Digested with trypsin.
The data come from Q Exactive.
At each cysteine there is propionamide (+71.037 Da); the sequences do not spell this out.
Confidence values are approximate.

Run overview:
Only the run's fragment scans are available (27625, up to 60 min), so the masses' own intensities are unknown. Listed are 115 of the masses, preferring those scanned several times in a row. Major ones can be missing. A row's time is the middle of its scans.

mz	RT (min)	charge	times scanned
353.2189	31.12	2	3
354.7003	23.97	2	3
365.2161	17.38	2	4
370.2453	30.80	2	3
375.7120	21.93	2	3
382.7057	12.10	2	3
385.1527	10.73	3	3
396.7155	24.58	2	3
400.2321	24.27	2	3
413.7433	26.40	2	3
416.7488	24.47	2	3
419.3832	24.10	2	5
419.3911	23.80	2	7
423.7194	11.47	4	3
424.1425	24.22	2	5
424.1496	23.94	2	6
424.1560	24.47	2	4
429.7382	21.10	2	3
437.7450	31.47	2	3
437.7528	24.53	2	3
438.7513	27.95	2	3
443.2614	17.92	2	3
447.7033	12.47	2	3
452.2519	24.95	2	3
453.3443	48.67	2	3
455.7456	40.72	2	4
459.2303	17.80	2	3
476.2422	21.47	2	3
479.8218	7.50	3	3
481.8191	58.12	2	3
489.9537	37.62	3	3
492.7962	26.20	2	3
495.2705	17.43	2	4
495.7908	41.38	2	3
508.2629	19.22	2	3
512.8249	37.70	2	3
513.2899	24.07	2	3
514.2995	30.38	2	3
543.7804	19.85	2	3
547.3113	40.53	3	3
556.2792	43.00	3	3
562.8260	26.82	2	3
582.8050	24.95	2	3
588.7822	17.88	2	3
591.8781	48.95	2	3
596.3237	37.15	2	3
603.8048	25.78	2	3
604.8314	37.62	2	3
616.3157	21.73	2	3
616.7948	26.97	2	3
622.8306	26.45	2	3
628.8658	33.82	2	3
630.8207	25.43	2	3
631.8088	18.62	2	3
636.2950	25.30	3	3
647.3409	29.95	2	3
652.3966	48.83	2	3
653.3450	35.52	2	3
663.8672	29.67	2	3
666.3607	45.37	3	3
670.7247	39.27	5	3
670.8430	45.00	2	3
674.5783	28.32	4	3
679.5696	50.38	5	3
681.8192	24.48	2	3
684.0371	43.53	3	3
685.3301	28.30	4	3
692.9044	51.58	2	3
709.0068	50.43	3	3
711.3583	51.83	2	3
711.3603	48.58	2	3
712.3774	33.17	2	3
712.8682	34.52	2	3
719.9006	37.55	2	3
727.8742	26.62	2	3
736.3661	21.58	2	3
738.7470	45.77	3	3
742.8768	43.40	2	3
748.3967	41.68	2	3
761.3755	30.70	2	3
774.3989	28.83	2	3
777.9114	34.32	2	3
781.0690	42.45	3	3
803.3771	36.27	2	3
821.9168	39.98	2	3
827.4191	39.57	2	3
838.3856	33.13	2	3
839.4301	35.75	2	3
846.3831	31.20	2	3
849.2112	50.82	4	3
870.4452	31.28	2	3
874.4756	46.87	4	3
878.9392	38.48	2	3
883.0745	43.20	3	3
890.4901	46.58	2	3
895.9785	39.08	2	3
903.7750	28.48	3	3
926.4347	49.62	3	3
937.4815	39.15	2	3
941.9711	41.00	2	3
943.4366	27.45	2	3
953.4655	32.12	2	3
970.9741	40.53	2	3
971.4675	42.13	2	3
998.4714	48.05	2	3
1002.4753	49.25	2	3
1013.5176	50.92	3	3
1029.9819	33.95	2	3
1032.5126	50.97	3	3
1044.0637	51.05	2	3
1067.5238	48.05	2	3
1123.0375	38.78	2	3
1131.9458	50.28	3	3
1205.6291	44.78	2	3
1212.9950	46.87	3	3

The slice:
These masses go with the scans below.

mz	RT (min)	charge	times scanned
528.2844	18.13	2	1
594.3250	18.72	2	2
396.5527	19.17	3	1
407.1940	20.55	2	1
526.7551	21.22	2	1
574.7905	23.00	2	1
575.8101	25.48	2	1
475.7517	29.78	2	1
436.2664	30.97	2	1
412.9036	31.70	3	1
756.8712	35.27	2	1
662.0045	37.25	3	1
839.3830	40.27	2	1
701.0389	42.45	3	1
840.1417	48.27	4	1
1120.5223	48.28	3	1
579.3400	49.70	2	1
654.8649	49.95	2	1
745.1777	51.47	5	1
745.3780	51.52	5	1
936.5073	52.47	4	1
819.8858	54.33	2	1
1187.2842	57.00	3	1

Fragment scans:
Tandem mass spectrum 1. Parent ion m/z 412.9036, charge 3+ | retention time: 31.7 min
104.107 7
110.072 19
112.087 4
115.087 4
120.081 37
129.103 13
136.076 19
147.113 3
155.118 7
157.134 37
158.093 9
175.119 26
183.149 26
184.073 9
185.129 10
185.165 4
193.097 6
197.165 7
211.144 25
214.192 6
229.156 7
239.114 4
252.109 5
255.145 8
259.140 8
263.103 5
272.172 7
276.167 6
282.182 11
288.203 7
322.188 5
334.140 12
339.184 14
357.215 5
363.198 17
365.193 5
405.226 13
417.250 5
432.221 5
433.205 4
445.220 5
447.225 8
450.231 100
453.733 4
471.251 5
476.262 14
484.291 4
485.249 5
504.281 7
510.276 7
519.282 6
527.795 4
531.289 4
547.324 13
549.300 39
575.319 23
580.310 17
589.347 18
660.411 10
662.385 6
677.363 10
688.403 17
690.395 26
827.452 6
Assigned peaks: y1 +R 175.119, y2 +T 276.167, y3 +S 363.198, y4 +S 450.231, y5 +V 549.300, y6 +L 662.385, b3 +KID 357.215, b4 +F 504.281, b5 +A 575.319, b6 +L 688.403, y1-NH3 158.093, y2-NH3 259.140, y4-H2O 432.221, y4-NH3 433.205, y5-H2O 531.289, a2 214.192, a5 547.324, a6 660.411, int AL-CO 157.134, int AL 185.129, int DF 263.103, int DFA 334.140, int IDFA 447.225, imm R-NH3 112.087, imm F 120.081
Peptide call: KIDFALVSSTR
Confidence in the match: firm

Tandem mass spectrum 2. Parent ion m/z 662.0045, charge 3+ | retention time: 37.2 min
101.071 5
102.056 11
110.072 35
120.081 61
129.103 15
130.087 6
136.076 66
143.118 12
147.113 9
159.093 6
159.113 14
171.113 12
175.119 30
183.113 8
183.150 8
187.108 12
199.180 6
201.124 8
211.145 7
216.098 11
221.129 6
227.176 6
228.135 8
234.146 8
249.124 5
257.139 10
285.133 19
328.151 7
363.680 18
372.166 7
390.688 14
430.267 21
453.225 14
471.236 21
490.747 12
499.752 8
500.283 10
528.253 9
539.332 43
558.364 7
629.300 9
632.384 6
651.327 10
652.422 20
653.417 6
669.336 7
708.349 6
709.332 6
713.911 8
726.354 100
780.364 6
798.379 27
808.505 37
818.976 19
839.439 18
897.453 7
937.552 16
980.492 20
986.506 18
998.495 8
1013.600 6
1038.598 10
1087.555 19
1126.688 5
Assigned peaks: y1 +R 175.119, y4 +HTD 528.253, y5 +T 629.300, y6 +P 726.354, y6++ 363.680, y7 +L 839.439, y8 +F 986.506, y9 +T 1087.555, b2 +HF 285.133, b3 +S 372.166, b4 +V 471.236, b6 +PT 669.336, b7 +E 798.379, b8 +V 897.453, b9 +T 998.495, b9++ 499.752, y6-H2O 708.349, y6-NH3 709.332, b4-H2O 453.225, b6-H2O 651.327, b7-H2O 780.364, b7-H2O++ 390.688, b9-H2O 980.492, b9-H2O++ 490.747, a2 257.139, int VT-H2O 183.113, int LP-CO 183.150, int VT 201.124, int LP 211.145, int TF-CO 221.129, int TF 249.124, int PTE 328.151, imm E 102.056, imm H 110.072, imm F 120.081
Peptide call: HFSVPTEVTFLPTHTDR
Confidence in the match: firm
Apparently also in the isolation window: VSYPIYHIENIVKPVSK, 3+, precursor 662.71. Ions: y1 147.113, b2 187.108, y2 234.146, y4 430.267, y5 558.364, y9 1013.600, y10 1126.688

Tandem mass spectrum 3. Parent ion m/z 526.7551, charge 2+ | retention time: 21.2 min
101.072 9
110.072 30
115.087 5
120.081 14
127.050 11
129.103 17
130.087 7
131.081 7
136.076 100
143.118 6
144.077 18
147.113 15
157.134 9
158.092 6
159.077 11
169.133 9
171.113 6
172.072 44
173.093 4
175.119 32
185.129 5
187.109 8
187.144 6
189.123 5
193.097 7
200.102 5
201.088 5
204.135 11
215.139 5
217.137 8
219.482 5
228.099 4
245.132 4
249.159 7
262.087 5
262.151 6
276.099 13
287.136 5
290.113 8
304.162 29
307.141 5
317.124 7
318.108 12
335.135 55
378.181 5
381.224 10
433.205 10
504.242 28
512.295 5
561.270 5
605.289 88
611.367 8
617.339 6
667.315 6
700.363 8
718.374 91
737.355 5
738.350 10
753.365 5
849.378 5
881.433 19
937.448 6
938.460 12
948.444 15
Assigned peaks: y1 +R 175.119, y2 +E 304.162, y3 +E 433.205, y4 +A 504.242, y5 +T 605.289, y6 +L 718.374, y7 +Y 881.433, y8 +G 938.460, b2 +NG 172.072, b3 +Y 335.135, y1-NH3 158.092, y2-NH3 287.136, y6-H2O 700.363, b3-H2O 317.124, b3-NH3 318.108, a2 144.077, a3 307.141, int TA 173.093, int LT-CO 187.144, int AE 201.088, int LT 215.139, imm Y 136.076
Peptide call: NGYLTAEER
Confidence in the match: firm

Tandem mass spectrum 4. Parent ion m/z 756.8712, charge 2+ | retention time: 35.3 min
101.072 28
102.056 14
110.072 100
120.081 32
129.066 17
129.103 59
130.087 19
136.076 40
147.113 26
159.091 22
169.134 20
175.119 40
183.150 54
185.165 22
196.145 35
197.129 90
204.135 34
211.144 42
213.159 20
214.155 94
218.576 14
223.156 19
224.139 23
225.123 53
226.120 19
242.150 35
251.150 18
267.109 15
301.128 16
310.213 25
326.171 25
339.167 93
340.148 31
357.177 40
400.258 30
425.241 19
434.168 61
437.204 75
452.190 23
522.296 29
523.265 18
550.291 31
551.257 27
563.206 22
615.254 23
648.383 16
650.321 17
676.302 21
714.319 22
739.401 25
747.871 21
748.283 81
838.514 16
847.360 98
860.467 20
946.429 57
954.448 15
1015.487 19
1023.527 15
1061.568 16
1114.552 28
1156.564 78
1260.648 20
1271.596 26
Assigned peaks: y3 +HYD 434.168, y4 +E 563.206, y7 +VGQ 847.360, y8 +V 946.429, y10 +PL 1156.564, y11 +D 1271.596, b2 +QL 242.150, b3 +D 357.177, b2-H2O 224.139, b2-NH3 225.123, b3-H2O 339.167, b3-NH3 340.148, b4-NH3 437.204, b5-NH3 550.291, b10-H2O 1061.568, a1 101.072, a2 214.155, precursor-H2O++ 747.871, int PL-CO 183.150, int LV-CO 185.165, int PL 211.144, int LV 213.159, int EH 267.109, int HY 301.128, int PLV 310.213, int LDP 326.171, int DPLV 425.241, int GQEH 452.190, imm E 102.056, imm H 110.072, imm Y 136.076
Peptide call: QLDPLVVGQEHYD
Confidence in the match: firm

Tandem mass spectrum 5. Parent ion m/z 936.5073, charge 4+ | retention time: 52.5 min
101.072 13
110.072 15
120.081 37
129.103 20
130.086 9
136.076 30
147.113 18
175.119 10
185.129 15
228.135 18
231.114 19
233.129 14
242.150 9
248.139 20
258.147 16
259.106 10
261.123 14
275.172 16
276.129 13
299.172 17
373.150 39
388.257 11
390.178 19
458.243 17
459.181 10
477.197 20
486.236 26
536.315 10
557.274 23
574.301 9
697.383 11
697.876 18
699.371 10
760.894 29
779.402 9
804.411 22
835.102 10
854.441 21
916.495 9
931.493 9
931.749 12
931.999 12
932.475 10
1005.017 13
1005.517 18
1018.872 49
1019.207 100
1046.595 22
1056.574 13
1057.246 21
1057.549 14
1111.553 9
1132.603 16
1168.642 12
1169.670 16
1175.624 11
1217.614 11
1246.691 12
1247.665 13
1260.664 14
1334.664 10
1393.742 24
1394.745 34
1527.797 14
Assigned peaks: y1 +K 147.113, y2 +Q 275.172, y3 +L 388.257, y9 1046.595, y10 +E 1175.624, b3 +QFN 390.178, b5 +LA 574.301, b22++ 1247.665, y1-H2O 129.103, y1-NH3 130.086, y2-NH3 258.147, b2-NH3 259.106, b3-NH3 373.150, b4-NH3 486.236, b5-NH3 557.274, a1 101.072, a2 248.139, precursor-NH3++++ 931.493, int NLA 299.172, imm H 110.072, imm F 120.081, precursor-NH3++++ 13C 931.749, precursor-NH3++++ 13C2 931.999
Peptide call: QFNLALPADELEALRPHVQITHAEPDLVSFLQK picked at isotope +3
Confidence in the match: good

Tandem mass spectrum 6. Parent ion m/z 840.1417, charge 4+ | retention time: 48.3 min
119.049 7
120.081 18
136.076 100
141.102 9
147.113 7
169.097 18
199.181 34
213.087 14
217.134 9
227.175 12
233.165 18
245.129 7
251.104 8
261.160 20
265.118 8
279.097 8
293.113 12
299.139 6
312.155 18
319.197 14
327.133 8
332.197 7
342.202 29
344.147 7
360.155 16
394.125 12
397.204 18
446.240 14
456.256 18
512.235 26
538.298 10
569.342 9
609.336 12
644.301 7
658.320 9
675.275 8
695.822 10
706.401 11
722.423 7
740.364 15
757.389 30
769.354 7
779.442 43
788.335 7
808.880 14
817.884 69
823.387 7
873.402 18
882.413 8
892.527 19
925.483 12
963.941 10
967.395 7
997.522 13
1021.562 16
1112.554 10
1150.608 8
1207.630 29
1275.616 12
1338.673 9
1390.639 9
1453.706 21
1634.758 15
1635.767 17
Assigned peaks: y1 +K 147.113, y3 +TA 319.197, y4 +H 456.256, y5 +L 569.342, y6 +H 706.401, y8 +YQ 997.522, y9 +D 1112.554, y10 +Y 1275.616, y11 +D 1390.639, y11++ 695.822, y12++ +F 769.354, y13 +P 1634.758, y13++ 817.884, y14++ +E 882.413, y15++ +Y 963.941, b2 +IF 261.160, b3 +A 332.197, b4 +N 446.240, b6 +PD 658.320, b7 +V 757.389, b9 +PA 925.483, y13-H2O++ 808.880, y14-H2O++ 873.402, b7-NH3 740.364, a2 233.165, int PA-CO 141.102, int PA 169.097, int PD 213.087, int PF-CO 217.134, int PF 245.129, int DY-CO 251.104, int YE-CO 265.118, int DY 279.097, int YE 293.113, int YY-CO 299.139, int PDV 312.155, int YY 327.133, int LDD 344.147, int PFD 360.155, int DDY 394.125, int PALDD 512.235, imm F 120.081, imm Y 136.076, y13 13C 1635.767
Peptide call: IFANPDVPALDDYYEPFDYDYQHLHTAK
Confidence in the match: firm

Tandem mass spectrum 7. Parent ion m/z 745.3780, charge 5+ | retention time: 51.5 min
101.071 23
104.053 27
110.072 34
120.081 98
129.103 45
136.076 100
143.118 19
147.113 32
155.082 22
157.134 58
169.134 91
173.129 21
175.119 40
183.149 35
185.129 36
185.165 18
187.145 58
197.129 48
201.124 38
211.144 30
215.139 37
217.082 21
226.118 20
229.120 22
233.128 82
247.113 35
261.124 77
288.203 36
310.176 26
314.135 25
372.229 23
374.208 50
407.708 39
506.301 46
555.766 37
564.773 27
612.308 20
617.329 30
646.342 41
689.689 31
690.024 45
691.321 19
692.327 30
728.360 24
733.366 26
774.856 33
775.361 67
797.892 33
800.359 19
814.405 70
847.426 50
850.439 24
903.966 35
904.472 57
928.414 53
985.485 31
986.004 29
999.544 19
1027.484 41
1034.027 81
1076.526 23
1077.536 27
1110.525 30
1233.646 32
Assigned peaks: y1 +K 147.113, y2 +Y 310.176, y4 +PV 506.301, y8 999.544, y10 +PH 1233.646, y10++ 617.329, y12++ +MT 733.366, y13++ +E 797.892, y14++ +V 847.426, y15++ +L 903.966, y16++ +Y 985.485, y17++ +P 1034.027, y17+++ 689.689, b2 +AI 185.129, b7 800.359, b8 +Q 928.414, b9 +V 1027.484, b10++ +T 564.773, y1-H2O 129.103, b10-H2O 1110.525, b10-H2O++ 555.766, b11-H2O++ 612.308, a2 157.134, int PV-CO 169.134, int VT-CO 173.129, int TL-CO 187.145, int PV 197.129, int VT 201.124, int TL 215.139, int SE 217.082, int ID 229.120, int PY-CO 233.128, int PY 261.124, int SEP 314.135, int PYL 374.208, int PHYAMK 728.360, imm Q 101.071, imm M 104.053, imm H 110.072, imm F 120.081, imm Y 136.076, y17+++ 13C 690.024, y15++ 13C 904.472
Peptide call: AIDDHTFQVTLSEPVPYLVEMTPHYAMKPVYK picked at isotope +3
Confidence in the match: firm

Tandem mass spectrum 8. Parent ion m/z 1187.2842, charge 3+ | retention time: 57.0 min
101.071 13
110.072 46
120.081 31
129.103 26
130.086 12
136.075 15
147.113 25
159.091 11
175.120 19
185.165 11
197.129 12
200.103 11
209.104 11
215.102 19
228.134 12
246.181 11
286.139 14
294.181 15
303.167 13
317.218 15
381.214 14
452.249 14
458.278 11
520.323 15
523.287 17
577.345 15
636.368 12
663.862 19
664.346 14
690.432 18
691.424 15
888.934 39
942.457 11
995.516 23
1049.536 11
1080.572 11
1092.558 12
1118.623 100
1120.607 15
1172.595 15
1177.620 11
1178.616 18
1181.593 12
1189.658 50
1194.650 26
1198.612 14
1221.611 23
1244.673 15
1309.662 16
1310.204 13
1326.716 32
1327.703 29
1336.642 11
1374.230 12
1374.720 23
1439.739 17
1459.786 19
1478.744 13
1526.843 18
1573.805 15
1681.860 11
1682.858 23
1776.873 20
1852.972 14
Assigned peaks: y1 +K 147.113, y2 +F 294.181, y3 +S 381.214, y4 +A 452.249, y5 +A 523.287, y6 +L 636.368, y11 1118.623, y12 +A 1189.658, y13 +H 1326.716, y13++ 663.862, y15 +SL 1526.843, y22++ 1194.650, y25++ +EMV 1374.230, y30++ 1573.805, b2 +VD 215.102, b3 +A 286.139, b23++ 1221.611, y1-H2O 129.103, y1-NH3 130.086, precursor-NH3+++ 1181.593, int AQ 200.103, int HA 209.104, int QV 228.134, imm Q 101.071, imm H 110.072, imm F 120.081
Peptide call: VDAQGGDGIEMVHELQQLLSLHAPSAQVLAASFK
Confidence in the match: good

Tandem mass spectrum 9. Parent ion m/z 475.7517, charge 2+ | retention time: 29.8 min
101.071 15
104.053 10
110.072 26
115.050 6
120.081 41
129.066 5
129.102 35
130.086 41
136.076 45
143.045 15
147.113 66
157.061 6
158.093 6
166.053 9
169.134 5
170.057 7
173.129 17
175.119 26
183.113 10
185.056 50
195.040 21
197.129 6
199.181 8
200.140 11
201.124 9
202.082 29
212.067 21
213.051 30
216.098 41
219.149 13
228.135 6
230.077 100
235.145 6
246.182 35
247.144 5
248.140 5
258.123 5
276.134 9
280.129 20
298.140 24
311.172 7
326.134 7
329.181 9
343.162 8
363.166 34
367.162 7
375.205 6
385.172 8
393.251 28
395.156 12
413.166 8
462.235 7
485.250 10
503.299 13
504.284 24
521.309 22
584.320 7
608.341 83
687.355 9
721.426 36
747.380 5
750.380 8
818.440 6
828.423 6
Assigned peaks: y1 +K 147.113, y2 +V 246.182, y3 +F 393.251, y4 +Q 521.309, y5 +S 608.341, y6 +L 721.426, b2 +DN 230.077, b3 +L 343.162, y1-H2O 129.102, y1-NH3 130.086, y4-H2O 503.299, y4-NH3 504.284, y7-NH3 818.440, b2-H2O 212.067, b2-NH3 213.051, b3-NH3 326.134, b4-NH3 413.166, a2 202.082, int LS-CO 173.129, int LS-H2O 183.113, int NL-CO 200.140, int LS 201.124, int SQ 216.098, int FV-CO 219.149, int NL 228.135, int FV 247.144, int QF-CO 248.140, int QF 276.134, int LSQ-H2O 311.172, int LSQ 329.181, int SQF 363.166, int QFV 375.205, int SQFV 462.235, imm Q 101.071, imm F 120.081
Peptide call: DNLSQFVK
Confidence in the match: firm

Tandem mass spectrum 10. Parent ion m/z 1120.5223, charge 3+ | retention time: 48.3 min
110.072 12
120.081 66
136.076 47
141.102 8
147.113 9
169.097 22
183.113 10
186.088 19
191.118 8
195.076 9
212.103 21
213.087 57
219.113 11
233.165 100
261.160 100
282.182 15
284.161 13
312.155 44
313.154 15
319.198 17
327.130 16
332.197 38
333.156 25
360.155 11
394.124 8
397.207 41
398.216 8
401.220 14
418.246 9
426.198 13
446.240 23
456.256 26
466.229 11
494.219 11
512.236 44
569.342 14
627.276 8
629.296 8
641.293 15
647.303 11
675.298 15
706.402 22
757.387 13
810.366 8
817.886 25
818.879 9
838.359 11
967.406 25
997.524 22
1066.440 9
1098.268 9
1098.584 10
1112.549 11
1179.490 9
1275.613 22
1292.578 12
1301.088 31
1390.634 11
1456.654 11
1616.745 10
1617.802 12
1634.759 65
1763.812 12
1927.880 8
Assigned peaks: y1 +K 147.113, y3 +TA 319.198, y4 +H 456.256, y5 +L 569.342, y6 +H 706.402, y8 +YQ 997.524, y9 +D 1112.549, y10 +Y 1275.613, y11 +D 1390.634, y13 +PF 1634.759, y13++ 817.886, y14 +E 1763.812, y21++ 1301.088, y24++ +PDV 1456.654, b2 +IF 261.160, b3 +A 332.197, b4 +N 446.240, b7 +PDV 757.387, y13-H2O 1616.745, y21-NH3++ 1292.578, b6-NH3 641.293, a2 233.165, a4 418.246, int PA-CO 141.102, int PA 169.097, int AN 186.088, int FA-CO 191.118, int NP 212.103, int PD 213.087, int FA 219.113, int PAL 282.182, int PDV 312.155, int NPD 327.130, int FAN 333.156, int PFD 360.155, int DDY 394.124, int PALD 397.207, int NPDV 426.198, int PALDD 512.236, int PALDDY 675.298, imm H 110.072, imm F 120.081, imm Y 136.076
Peptide call: IFANPDVPALDDYYEPFDYDYQHLHTAK picked at isotope +2
Confidence in the match: firm

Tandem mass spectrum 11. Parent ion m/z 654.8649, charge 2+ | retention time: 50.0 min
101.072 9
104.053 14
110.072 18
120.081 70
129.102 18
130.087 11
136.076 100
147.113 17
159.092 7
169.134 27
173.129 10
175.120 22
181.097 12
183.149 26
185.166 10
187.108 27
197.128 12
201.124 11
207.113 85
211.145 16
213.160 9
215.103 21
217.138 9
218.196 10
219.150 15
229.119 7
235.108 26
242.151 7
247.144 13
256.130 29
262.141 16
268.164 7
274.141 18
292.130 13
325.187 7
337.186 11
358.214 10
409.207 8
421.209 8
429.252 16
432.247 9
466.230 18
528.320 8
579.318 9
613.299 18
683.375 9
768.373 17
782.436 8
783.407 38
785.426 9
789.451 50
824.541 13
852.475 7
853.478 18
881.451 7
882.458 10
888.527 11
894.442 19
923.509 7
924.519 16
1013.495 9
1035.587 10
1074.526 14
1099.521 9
Assigned peaks: y1 +K 147.113, y2 +D 262.141, y4 +AV 432.247, y5 +F 579.318, y7 +PL 789.451, y8 +V 888.527, y9 +F 1035.587, b3 +SSV 274.141, b4 +F 421.209, y1-H2O 129.102, y1-NH3 130.087, b3-H2O 256.130, int PLF 358.214, int PLFA 429.252, int PLFAV 528.320, imm F 120.081
Peptide call: SSVFVPLFAVDK
Confidence in the match: firm
Apparently also in the isolation window: SFYQGLFGFDK, 2+, precursor 654.82. Ions: b2 235.108, y3 409.207, y4 466.230, y5 613.299, y7 783.407, y9 1074.526

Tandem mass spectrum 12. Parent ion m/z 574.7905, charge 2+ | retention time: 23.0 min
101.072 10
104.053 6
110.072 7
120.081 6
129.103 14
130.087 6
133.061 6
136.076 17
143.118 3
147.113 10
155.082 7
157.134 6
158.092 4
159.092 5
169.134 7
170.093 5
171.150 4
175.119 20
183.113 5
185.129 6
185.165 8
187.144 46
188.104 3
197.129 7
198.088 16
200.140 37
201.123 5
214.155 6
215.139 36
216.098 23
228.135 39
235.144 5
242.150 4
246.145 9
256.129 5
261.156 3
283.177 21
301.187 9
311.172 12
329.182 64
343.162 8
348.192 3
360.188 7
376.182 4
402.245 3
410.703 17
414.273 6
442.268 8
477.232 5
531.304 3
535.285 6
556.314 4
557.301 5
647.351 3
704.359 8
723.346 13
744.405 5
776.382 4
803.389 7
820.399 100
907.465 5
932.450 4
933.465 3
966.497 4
Assigned peaks: y1 +R 175.119, y5 535.285, y7 +GM 723.346, y8 +P 820.399, y8++ 410.703, b3 +GGT 216.098, b4 +I 329.182, y1-NH3 158.092, b3-H2O 198.088, b4-H2O 311.172, a3 188.104, a4 301.187, imm M 104.053
Peptide call: GGTIPGMTTGTR
Confidence in the match: good

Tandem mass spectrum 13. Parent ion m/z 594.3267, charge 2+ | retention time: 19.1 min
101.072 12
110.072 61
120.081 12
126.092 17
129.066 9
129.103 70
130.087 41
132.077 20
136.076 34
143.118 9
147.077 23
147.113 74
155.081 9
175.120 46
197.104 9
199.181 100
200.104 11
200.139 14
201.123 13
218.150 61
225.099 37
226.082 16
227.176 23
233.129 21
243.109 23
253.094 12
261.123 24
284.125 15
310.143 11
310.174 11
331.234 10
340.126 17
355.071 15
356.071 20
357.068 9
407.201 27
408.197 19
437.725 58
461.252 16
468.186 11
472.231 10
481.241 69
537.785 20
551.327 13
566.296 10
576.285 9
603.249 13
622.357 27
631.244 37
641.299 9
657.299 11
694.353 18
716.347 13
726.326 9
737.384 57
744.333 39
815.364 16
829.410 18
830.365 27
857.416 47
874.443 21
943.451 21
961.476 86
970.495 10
Assigned peaks: y1 +K 147.113, y2 +A 218.150, y3 +I 331.234, y6 +AGY 622.357, y7 +D 737.384, y8 +H 874.443, y8++ 437.725, y9 +S 961.476, y9++ 481.241, y10++ +I 537.785, b2 +II 227.176, b5 +SHD 566.296, b7 +AG 694.353, b8 +Y 857.416, b9 +I 970.495, y1-H2O 129.103, y1-NH3 130.087, y2-H2O 200.139, y2-NH3 201.123, a2 199.181, int AG-CO 101.072, int AG 129.066, int SH-CO 197.104, int SH 225.099, int HD 253.094, int SHD 340.126, imm H 110.072, imm Y 136.076
Peptide call: IISHDAGYIAK
Confidence in the match: firm

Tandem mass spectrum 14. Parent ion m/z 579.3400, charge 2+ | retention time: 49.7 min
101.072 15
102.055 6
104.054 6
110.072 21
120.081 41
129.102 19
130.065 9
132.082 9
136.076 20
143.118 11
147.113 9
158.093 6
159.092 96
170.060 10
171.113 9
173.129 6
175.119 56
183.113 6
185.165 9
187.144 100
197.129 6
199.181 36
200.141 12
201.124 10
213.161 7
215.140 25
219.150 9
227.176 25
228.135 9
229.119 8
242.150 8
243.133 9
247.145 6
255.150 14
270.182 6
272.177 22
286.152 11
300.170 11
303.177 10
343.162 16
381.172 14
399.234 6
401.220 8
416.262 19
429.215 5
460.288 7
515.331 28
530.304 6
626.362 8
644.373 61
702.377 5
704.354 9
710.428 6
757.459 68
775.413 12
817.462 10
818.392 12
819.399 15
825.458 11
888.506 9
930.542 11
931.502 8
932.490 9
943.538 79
Assigned peaks: y1 +R 175.119, y2 +Q 303.177, y3 +L 416.262, y4 +V 515.331, y5 +E 644.373, y6 +L 757.459, y7 +W 943.538, b2 +TL 215.140, b3 +W 401.220, y1-NH3 158.093, y2-NH3 286.152, y3-NH3 399.234, y5-H2O 626.362, b2-H2O 197.129, a2 187.144, int VL-CO 185.165, int EV-CO 201.124, int VL 213.161, int EV 229.119, int LQ 242.150, int LE 243.133, int LW-CO 272.177, int LW 300.170, int WLE 429.215, imm Q 101.072, imm E 102.055, imm W 159.092
Peptide call: TLWLEVLQR
Confidence in the match: firm

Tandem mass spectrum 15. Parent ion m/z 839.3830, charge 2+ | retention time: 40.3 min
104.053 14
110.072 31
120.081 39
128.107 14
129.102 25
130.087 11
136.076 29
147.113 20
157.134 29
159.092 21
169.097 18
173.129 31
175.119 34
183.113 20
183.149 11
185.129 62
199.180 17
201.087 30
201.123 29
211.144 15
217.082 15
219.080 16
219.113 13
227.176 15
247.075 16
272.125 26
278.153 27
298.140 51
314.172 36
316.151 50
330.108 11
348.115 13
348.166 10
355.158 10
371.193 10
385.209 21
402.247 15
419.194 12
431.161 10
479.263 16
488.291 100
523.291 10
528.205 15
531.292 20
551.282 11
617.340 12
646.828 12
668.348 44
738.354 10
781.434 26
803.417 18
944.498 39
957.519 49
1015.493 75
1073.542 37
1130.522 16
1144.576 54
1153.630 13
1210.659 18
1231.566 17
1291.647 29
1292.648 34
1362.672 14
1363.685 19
Assigned peaks: y1 +K 147.113, y2 +M 278.153, y4 +PI 488.291, y5 +E 617.340, y6 +W 803.417, y8 +PD 1015.493, y9 +D 1130.522, y10 +T 1231.566, b2 +VT 201.123, b3 +D 316.151, y1-H2O 129.102, y1-NH3 130.087, b2-H2O 183.113, b3-H2O 298.140, a2 173.129, imm M 104.053, imm W 159.092
Peptide call: VTDMTDPDWEPIMK
Confidence in the match: firm

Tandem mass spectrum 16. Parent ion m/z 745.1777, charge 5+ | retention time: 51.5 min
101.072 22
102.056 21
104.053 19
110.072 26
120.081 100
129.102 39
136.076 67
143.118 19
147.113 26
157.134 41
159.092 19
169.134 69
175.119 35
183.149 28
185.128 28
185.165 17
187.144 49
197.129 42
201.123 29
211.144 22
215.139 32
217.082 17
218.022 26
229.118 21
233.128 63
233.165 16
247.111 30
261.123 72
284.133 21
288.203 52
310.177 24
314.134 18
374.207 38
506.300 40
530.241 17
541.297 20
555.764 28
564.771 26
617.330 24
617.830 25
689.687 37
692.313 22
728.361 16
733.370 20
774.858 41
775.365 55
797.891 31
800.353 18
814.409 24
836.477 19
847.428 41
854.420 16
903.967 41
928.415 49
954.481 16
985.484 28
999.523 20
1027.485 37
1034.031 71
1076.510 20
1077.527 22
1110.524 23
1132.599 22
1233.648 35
Assigned peaks: y1 +K 147.113, y2 +Y 310.177, y4 +PV 506.300, y7 +AMK 836.477, y8 +Y 999.523, y10 +PH 1233.648, y10++ 617.330, y12++ +MT 733.370, y13++ +E 797.891, y14++ +V 847.428, y15++ +L 903.967, y17++ +PY 1034.031, y17+++ 689.687, b2 +AI 185.128, b7 800.353, b8 +Q 928.415, b9 +V 1027.485, b10++ +T 564.771, y1-H2O 129.102, b10-H2O 1110.524, b10-H2O++ 555.764, a2 157.134, int PV-CO 169.134, int TL-CO 187.144, int PV 197.129, int VT 201.123, int TL 215.139, int SE 217.082, int ID 229.118, int PY-CO 233.128, int PY 261.123, int SEP 314.134, int PYL 374.207, imm Q 101.072, imm E 102.056, imm M 104.053, imm H 110.072, imm F 120.081, imm Y 136.076, y10++ 13C 617.830
Peptide call: AIDDHTFQVTLSEPVPYLVEMTPHYAMKPVYK picked at isotope +2
Confidence in the match: firm

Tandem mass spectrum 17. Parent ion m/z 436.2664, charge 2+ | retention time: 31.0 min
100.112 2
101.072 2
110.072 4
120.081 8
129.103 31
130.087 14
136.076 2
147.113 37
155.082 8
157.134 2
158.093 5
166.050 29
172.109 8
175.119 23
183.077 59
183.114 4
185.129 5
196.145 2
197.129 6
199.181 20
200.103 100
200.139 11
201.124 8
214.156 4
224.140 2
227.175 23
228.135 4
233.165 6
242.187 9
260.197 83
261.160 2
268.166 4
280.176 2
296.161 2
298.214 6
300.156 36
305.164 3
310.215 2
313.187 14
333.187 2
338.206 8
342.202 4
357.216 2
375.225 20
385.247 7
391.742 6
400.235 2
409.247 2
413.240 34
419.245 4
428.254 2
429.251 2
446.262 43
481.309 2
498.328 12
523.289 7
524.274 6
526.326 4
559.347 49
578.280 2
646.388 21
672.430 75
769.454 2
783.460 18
Assigned peaks: y1 +K 147.113, y2 +L 260.197, y3 +D 375.225, y4 +A 446.262, y5 +L 559.347, y5++ 280.176, y6 +L 672.430, b2 +AQ 200.103, b3 +L 313.187, y1-H2O 129.103, y1-NH3 130.087, y2-H2O 242.187, y3-H2O 357.216, y4-H2O 428.254, y7-NH3 783.460, y7-H2O++ 391.742, b2-NH3 183.077, b3-NH3 296.161, b4-NH3 409.247, a2 172.109, int LA-CO 157.134, int LA 185.129, int LL-CO 199.181, int LL 227.175, int LLA 298.214, int LAD 300.156, int LLAD 413.240, imm Q 101.072
Peptide call: AQLLADLK
Confidence in the match: firm

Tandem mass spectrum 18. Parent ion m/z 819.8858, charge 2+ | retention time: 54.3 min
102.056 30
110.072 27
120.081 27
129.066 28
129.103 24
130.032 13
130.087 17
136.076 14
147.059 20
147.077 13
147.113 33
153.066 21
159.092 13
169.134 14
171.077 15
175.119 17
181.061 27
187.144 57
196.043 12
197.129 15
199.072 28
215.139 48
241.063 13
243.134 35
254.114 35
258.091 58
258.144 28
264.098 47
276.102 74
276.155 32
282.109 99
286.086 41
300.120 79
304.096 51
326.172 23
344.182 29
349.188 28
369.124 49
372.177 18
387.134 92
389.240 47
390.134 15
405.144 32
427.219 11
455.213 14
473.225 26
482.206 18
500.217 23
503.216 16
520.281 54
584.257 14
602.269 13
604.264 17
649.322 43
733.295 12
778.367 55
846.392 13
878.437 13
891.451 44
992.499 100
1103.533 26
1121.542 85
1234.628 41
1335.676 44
Assigned peaks: y1 +K 147.113, y2 +E 276.155, y3 +L 389.240, y4 +M 520.281, y5 +E 649.322, y6 +E 778.367, y7 +L 891.451, y8 +T 992.499, y9 +E 1121.542, y10 +L 1234.628, y11 +T 1335.676, b2 +EC 304.096, b3 +T 405.144, y1-H2O 129.103, y1-NH3 130.087, y2-H2O 258.144, y9-H2O 1103.533, b2-H2O 286.086, b3-H2O 387.134, b4-H2O 500.217, a1 102.056, a2 276.102, int TL-CO 187.144, int TL-H2O 197.129, int TL 215.139, int LE 243.134, int TLE-H2O 326.172, int TLE 344.182, int LEE 372.177, int EEM 390.134, int ETLE 473.225, int LEEM 503.216
Peptide call: ECTLETLEEMLEK
Confidence in the match: firm

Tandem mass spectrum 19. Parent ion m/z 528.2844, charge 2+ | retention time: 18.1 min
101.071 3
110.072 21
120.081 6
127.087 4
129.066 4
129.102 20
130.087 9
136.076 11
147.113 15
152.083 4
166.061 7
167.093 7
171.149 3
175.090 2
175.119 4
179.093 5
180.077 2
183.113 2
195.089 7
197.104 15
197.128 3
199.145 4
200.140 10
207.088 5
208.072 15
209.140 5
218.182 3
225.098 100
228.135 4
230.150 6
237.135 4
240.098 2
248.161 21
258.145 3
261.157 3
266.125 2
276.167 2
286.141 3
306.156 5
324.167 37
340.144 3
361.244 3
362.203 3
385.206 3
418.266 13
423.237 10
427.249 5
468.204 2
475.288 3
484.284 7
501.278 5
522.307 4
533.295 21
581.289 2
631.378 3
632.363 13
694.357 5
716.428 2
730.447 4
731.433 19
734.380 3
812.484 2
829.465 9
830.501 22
Assigned peaks: y1 +K 147.113, y3 +SQ 362.203, y4 +L 475.288, y6 +QI 716.428, y7++ +H 427.249, b3 +AMH 340.144, b4 +Q 468.204, b5 +I 581.289, y1-H2O 129.102, y1-NH3 130.087, y2-NH3 258.145, a2 175.090, imm Q 101.071, imm H 110.072
Peptide call: AMHQILSQK
Confidence in the match: good

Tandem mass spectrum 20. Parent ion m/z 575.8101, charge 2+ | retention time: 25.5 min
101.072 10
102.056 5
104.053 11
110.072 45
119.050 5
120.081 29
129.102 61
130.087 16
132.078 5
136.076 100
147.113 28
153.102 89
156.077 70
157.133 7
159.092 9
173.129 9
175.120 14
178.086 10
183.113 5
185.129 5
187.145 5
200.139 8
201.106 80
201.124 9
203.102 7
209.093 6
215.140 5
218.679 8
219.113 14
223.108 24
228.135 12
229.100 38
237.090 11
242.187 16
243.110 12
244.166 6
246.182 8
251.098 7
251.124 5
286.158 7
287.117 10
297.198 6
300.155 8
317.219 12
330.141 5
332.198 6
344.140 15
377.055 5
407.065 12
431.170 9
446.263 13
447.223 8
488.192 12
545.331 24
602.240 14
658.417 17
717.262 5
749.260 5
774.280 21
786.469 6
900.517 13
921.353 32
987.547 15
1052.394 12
Assigned peaks: no ion series assigned
Peptide call: not identified

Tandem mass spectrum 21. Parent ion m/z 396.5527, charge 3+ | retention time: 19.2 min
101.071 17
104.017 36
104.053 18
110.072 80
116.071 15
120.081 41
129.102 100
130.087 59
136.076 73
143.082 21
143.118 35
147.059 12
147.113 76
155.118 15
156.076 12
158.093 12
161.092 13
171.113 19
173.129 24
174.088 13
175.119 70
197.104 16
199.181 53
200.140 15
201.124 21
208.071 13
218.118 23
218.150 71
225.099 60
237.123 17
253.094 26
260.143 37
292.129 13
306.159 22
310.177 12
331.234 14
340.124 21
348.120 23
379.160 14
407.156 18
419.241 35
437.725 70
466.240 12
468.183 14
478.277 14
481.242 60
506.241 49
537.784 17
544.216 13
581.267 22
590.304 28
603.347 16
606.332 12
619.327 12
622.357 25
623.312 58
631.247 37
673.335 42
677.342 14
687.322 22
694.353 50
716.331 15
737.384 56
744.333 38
The same neutral mass as scan 13, in a different charge state and at about the same time. The peaks in common include that scan's y1, y2, y3, y6, y7, y8++, y9++ and y10++.
Assigned peaks: y1 +K 147.113, y2 +A 218.150, y3 +I 331.234, y6 +AGY 622.357, y7 +D 737.384, y8++ +H 437.725, y9++ +S 481.242, y10++ +I 537.784, b7 694.353, y1-H2O 129.102, y1-NH3 130.087, y2-H2O 200.140, y2-NH3 201.124, b6-H2O 619.327, a2 199.181, int AGY 292.129, int SHD 340.124, int DAGY 407.156, imm H 110.072, imm Y 136.076
Peptide call: IISHDAGYIAK
Confidence in the match: firm

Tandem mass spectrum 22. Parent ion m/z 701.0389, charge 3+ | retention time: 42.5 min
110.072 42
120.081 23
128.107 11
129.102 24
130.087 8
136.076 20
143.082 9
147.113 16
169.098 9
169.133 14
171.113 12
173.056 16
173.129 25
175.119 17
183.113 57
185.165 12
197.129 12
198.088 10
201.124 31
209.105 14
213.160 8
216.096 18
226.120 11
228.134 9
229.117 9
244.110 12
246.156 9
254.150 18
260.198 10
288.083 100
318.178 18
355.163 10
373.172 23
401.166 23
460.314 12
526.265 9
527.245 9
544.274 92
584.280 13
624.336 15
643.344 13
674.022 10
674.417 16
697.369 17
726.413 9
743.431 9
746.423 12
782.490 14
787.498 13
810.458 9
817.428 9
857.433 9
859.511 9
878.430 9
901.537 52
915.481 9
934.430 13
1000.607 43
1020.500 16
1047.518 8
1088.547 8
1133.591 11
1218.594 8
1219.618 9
Assigned peaks: y1 +K 147.113, y3 +GN 318.178, y5 +PE 544.274, y6 +V 643.344, y8 +DV 857.433, y9 +Y 1020.500, y10 +I 1133.591, y14++ 817.428, y16++ +PV 915.481, b2 +VT 201.124, y1-H2O 129.102, y1-NH3 130.087, y5-H2O 526.265, y5-NH3 527.245, b2-H2O 183.113, b3-H2O 254.150, a2 173.129, int PVYSH 584.280, int PVYSHL 697.369, imm H 110.072, imm Y 136.076
Peptide call: VTAPVYSHLIYDVVPEGNK
Confidence in the match: firm

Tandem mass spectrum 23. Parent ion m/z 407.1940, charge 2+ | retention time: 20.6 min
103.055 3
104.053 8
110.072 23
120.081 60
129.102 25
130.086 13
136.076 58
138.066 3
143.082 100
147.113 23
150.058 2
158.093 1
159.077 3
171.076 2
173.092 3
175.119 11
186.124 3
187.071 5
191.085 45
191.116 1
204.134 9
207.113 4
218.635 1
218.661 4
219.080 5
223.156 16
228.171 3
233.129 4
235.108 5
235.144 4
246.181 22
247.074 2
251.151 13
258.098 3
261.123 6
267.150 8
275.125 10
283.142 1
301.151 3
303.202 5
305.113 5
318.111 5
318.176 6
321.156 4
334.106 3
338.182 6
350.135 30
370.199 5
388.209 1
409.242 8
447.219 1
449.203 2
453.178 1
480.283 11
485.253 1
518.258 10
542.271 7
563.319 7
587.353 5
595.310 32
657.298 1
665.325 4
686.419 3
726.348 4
Assigned peaks: y1 +K 147.113, y2 +V 246.181, y3 +Y 409.242, y4 +A 480.283, y5 +D 595.310, y6 +M 726.348, b2 +SM 219.080, b3 +D 334.106, y1-H2O 129.102, y1-NH3 130.086, y2-H2O 228.171, a2 191.085, int MDA 318.111, int DAY 350.135, int DAYV 449.203, imm M 104.053, imm Y 136.076
Peptide call: SMDAYVK
Confidence in the match: firm

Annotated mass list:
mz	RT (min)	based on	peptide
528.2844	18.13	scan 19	AMHQILSQK
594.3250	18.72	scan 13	IISHDAGYIAK
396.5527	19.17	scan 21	IISHDAGYIAK
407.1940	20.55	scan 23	SMDAYVK
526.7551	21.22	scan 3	NGYLTAEER
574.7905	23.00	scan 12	GGTIPGMTTGTR
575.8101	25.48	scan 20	not assigned
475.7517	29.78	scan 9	DNLSQFVK
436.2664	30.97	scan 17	AQLLADLK
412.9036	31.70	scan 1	KIDFALVSSTR
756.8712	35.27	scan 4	QLDPLVVGQEHYD
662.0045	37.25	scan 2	HFSVPTEVTFLPTHTDR
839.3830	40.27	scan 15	VTDMTDPDWEPIMK
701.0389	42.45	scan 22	VTAPVYSHLIYDVVPEGNK
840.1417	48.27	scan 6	IFANPDVPALDDYYEPFDYDYQHLHTAK
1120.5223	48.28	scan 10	IFANPDVPALDDYYEPFDYDYQHLHTAK picked at isotope +2
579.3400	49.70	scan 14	TLWLEVLQR
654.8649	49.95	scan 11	SSVFVPLFAVDK
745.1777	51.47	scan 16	AIDDHTFQVTLSEPVPYLVEMTPHYAMKPVYK picked at isotope +2
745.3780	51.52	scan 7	AIDDHTFQVTLSEPVPYLVEMTPHYAMKPVYK picked at isotope +3
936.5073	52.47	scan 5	QFNLALPADELEALRPHVQITHAEPDLVSFLQK picked at isotope +3
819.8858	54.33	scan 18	ECTLETLEEMLEK
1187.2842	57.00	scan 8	VDAQGGDGIEMVHELQQLLSLHAPSAQVLAASFK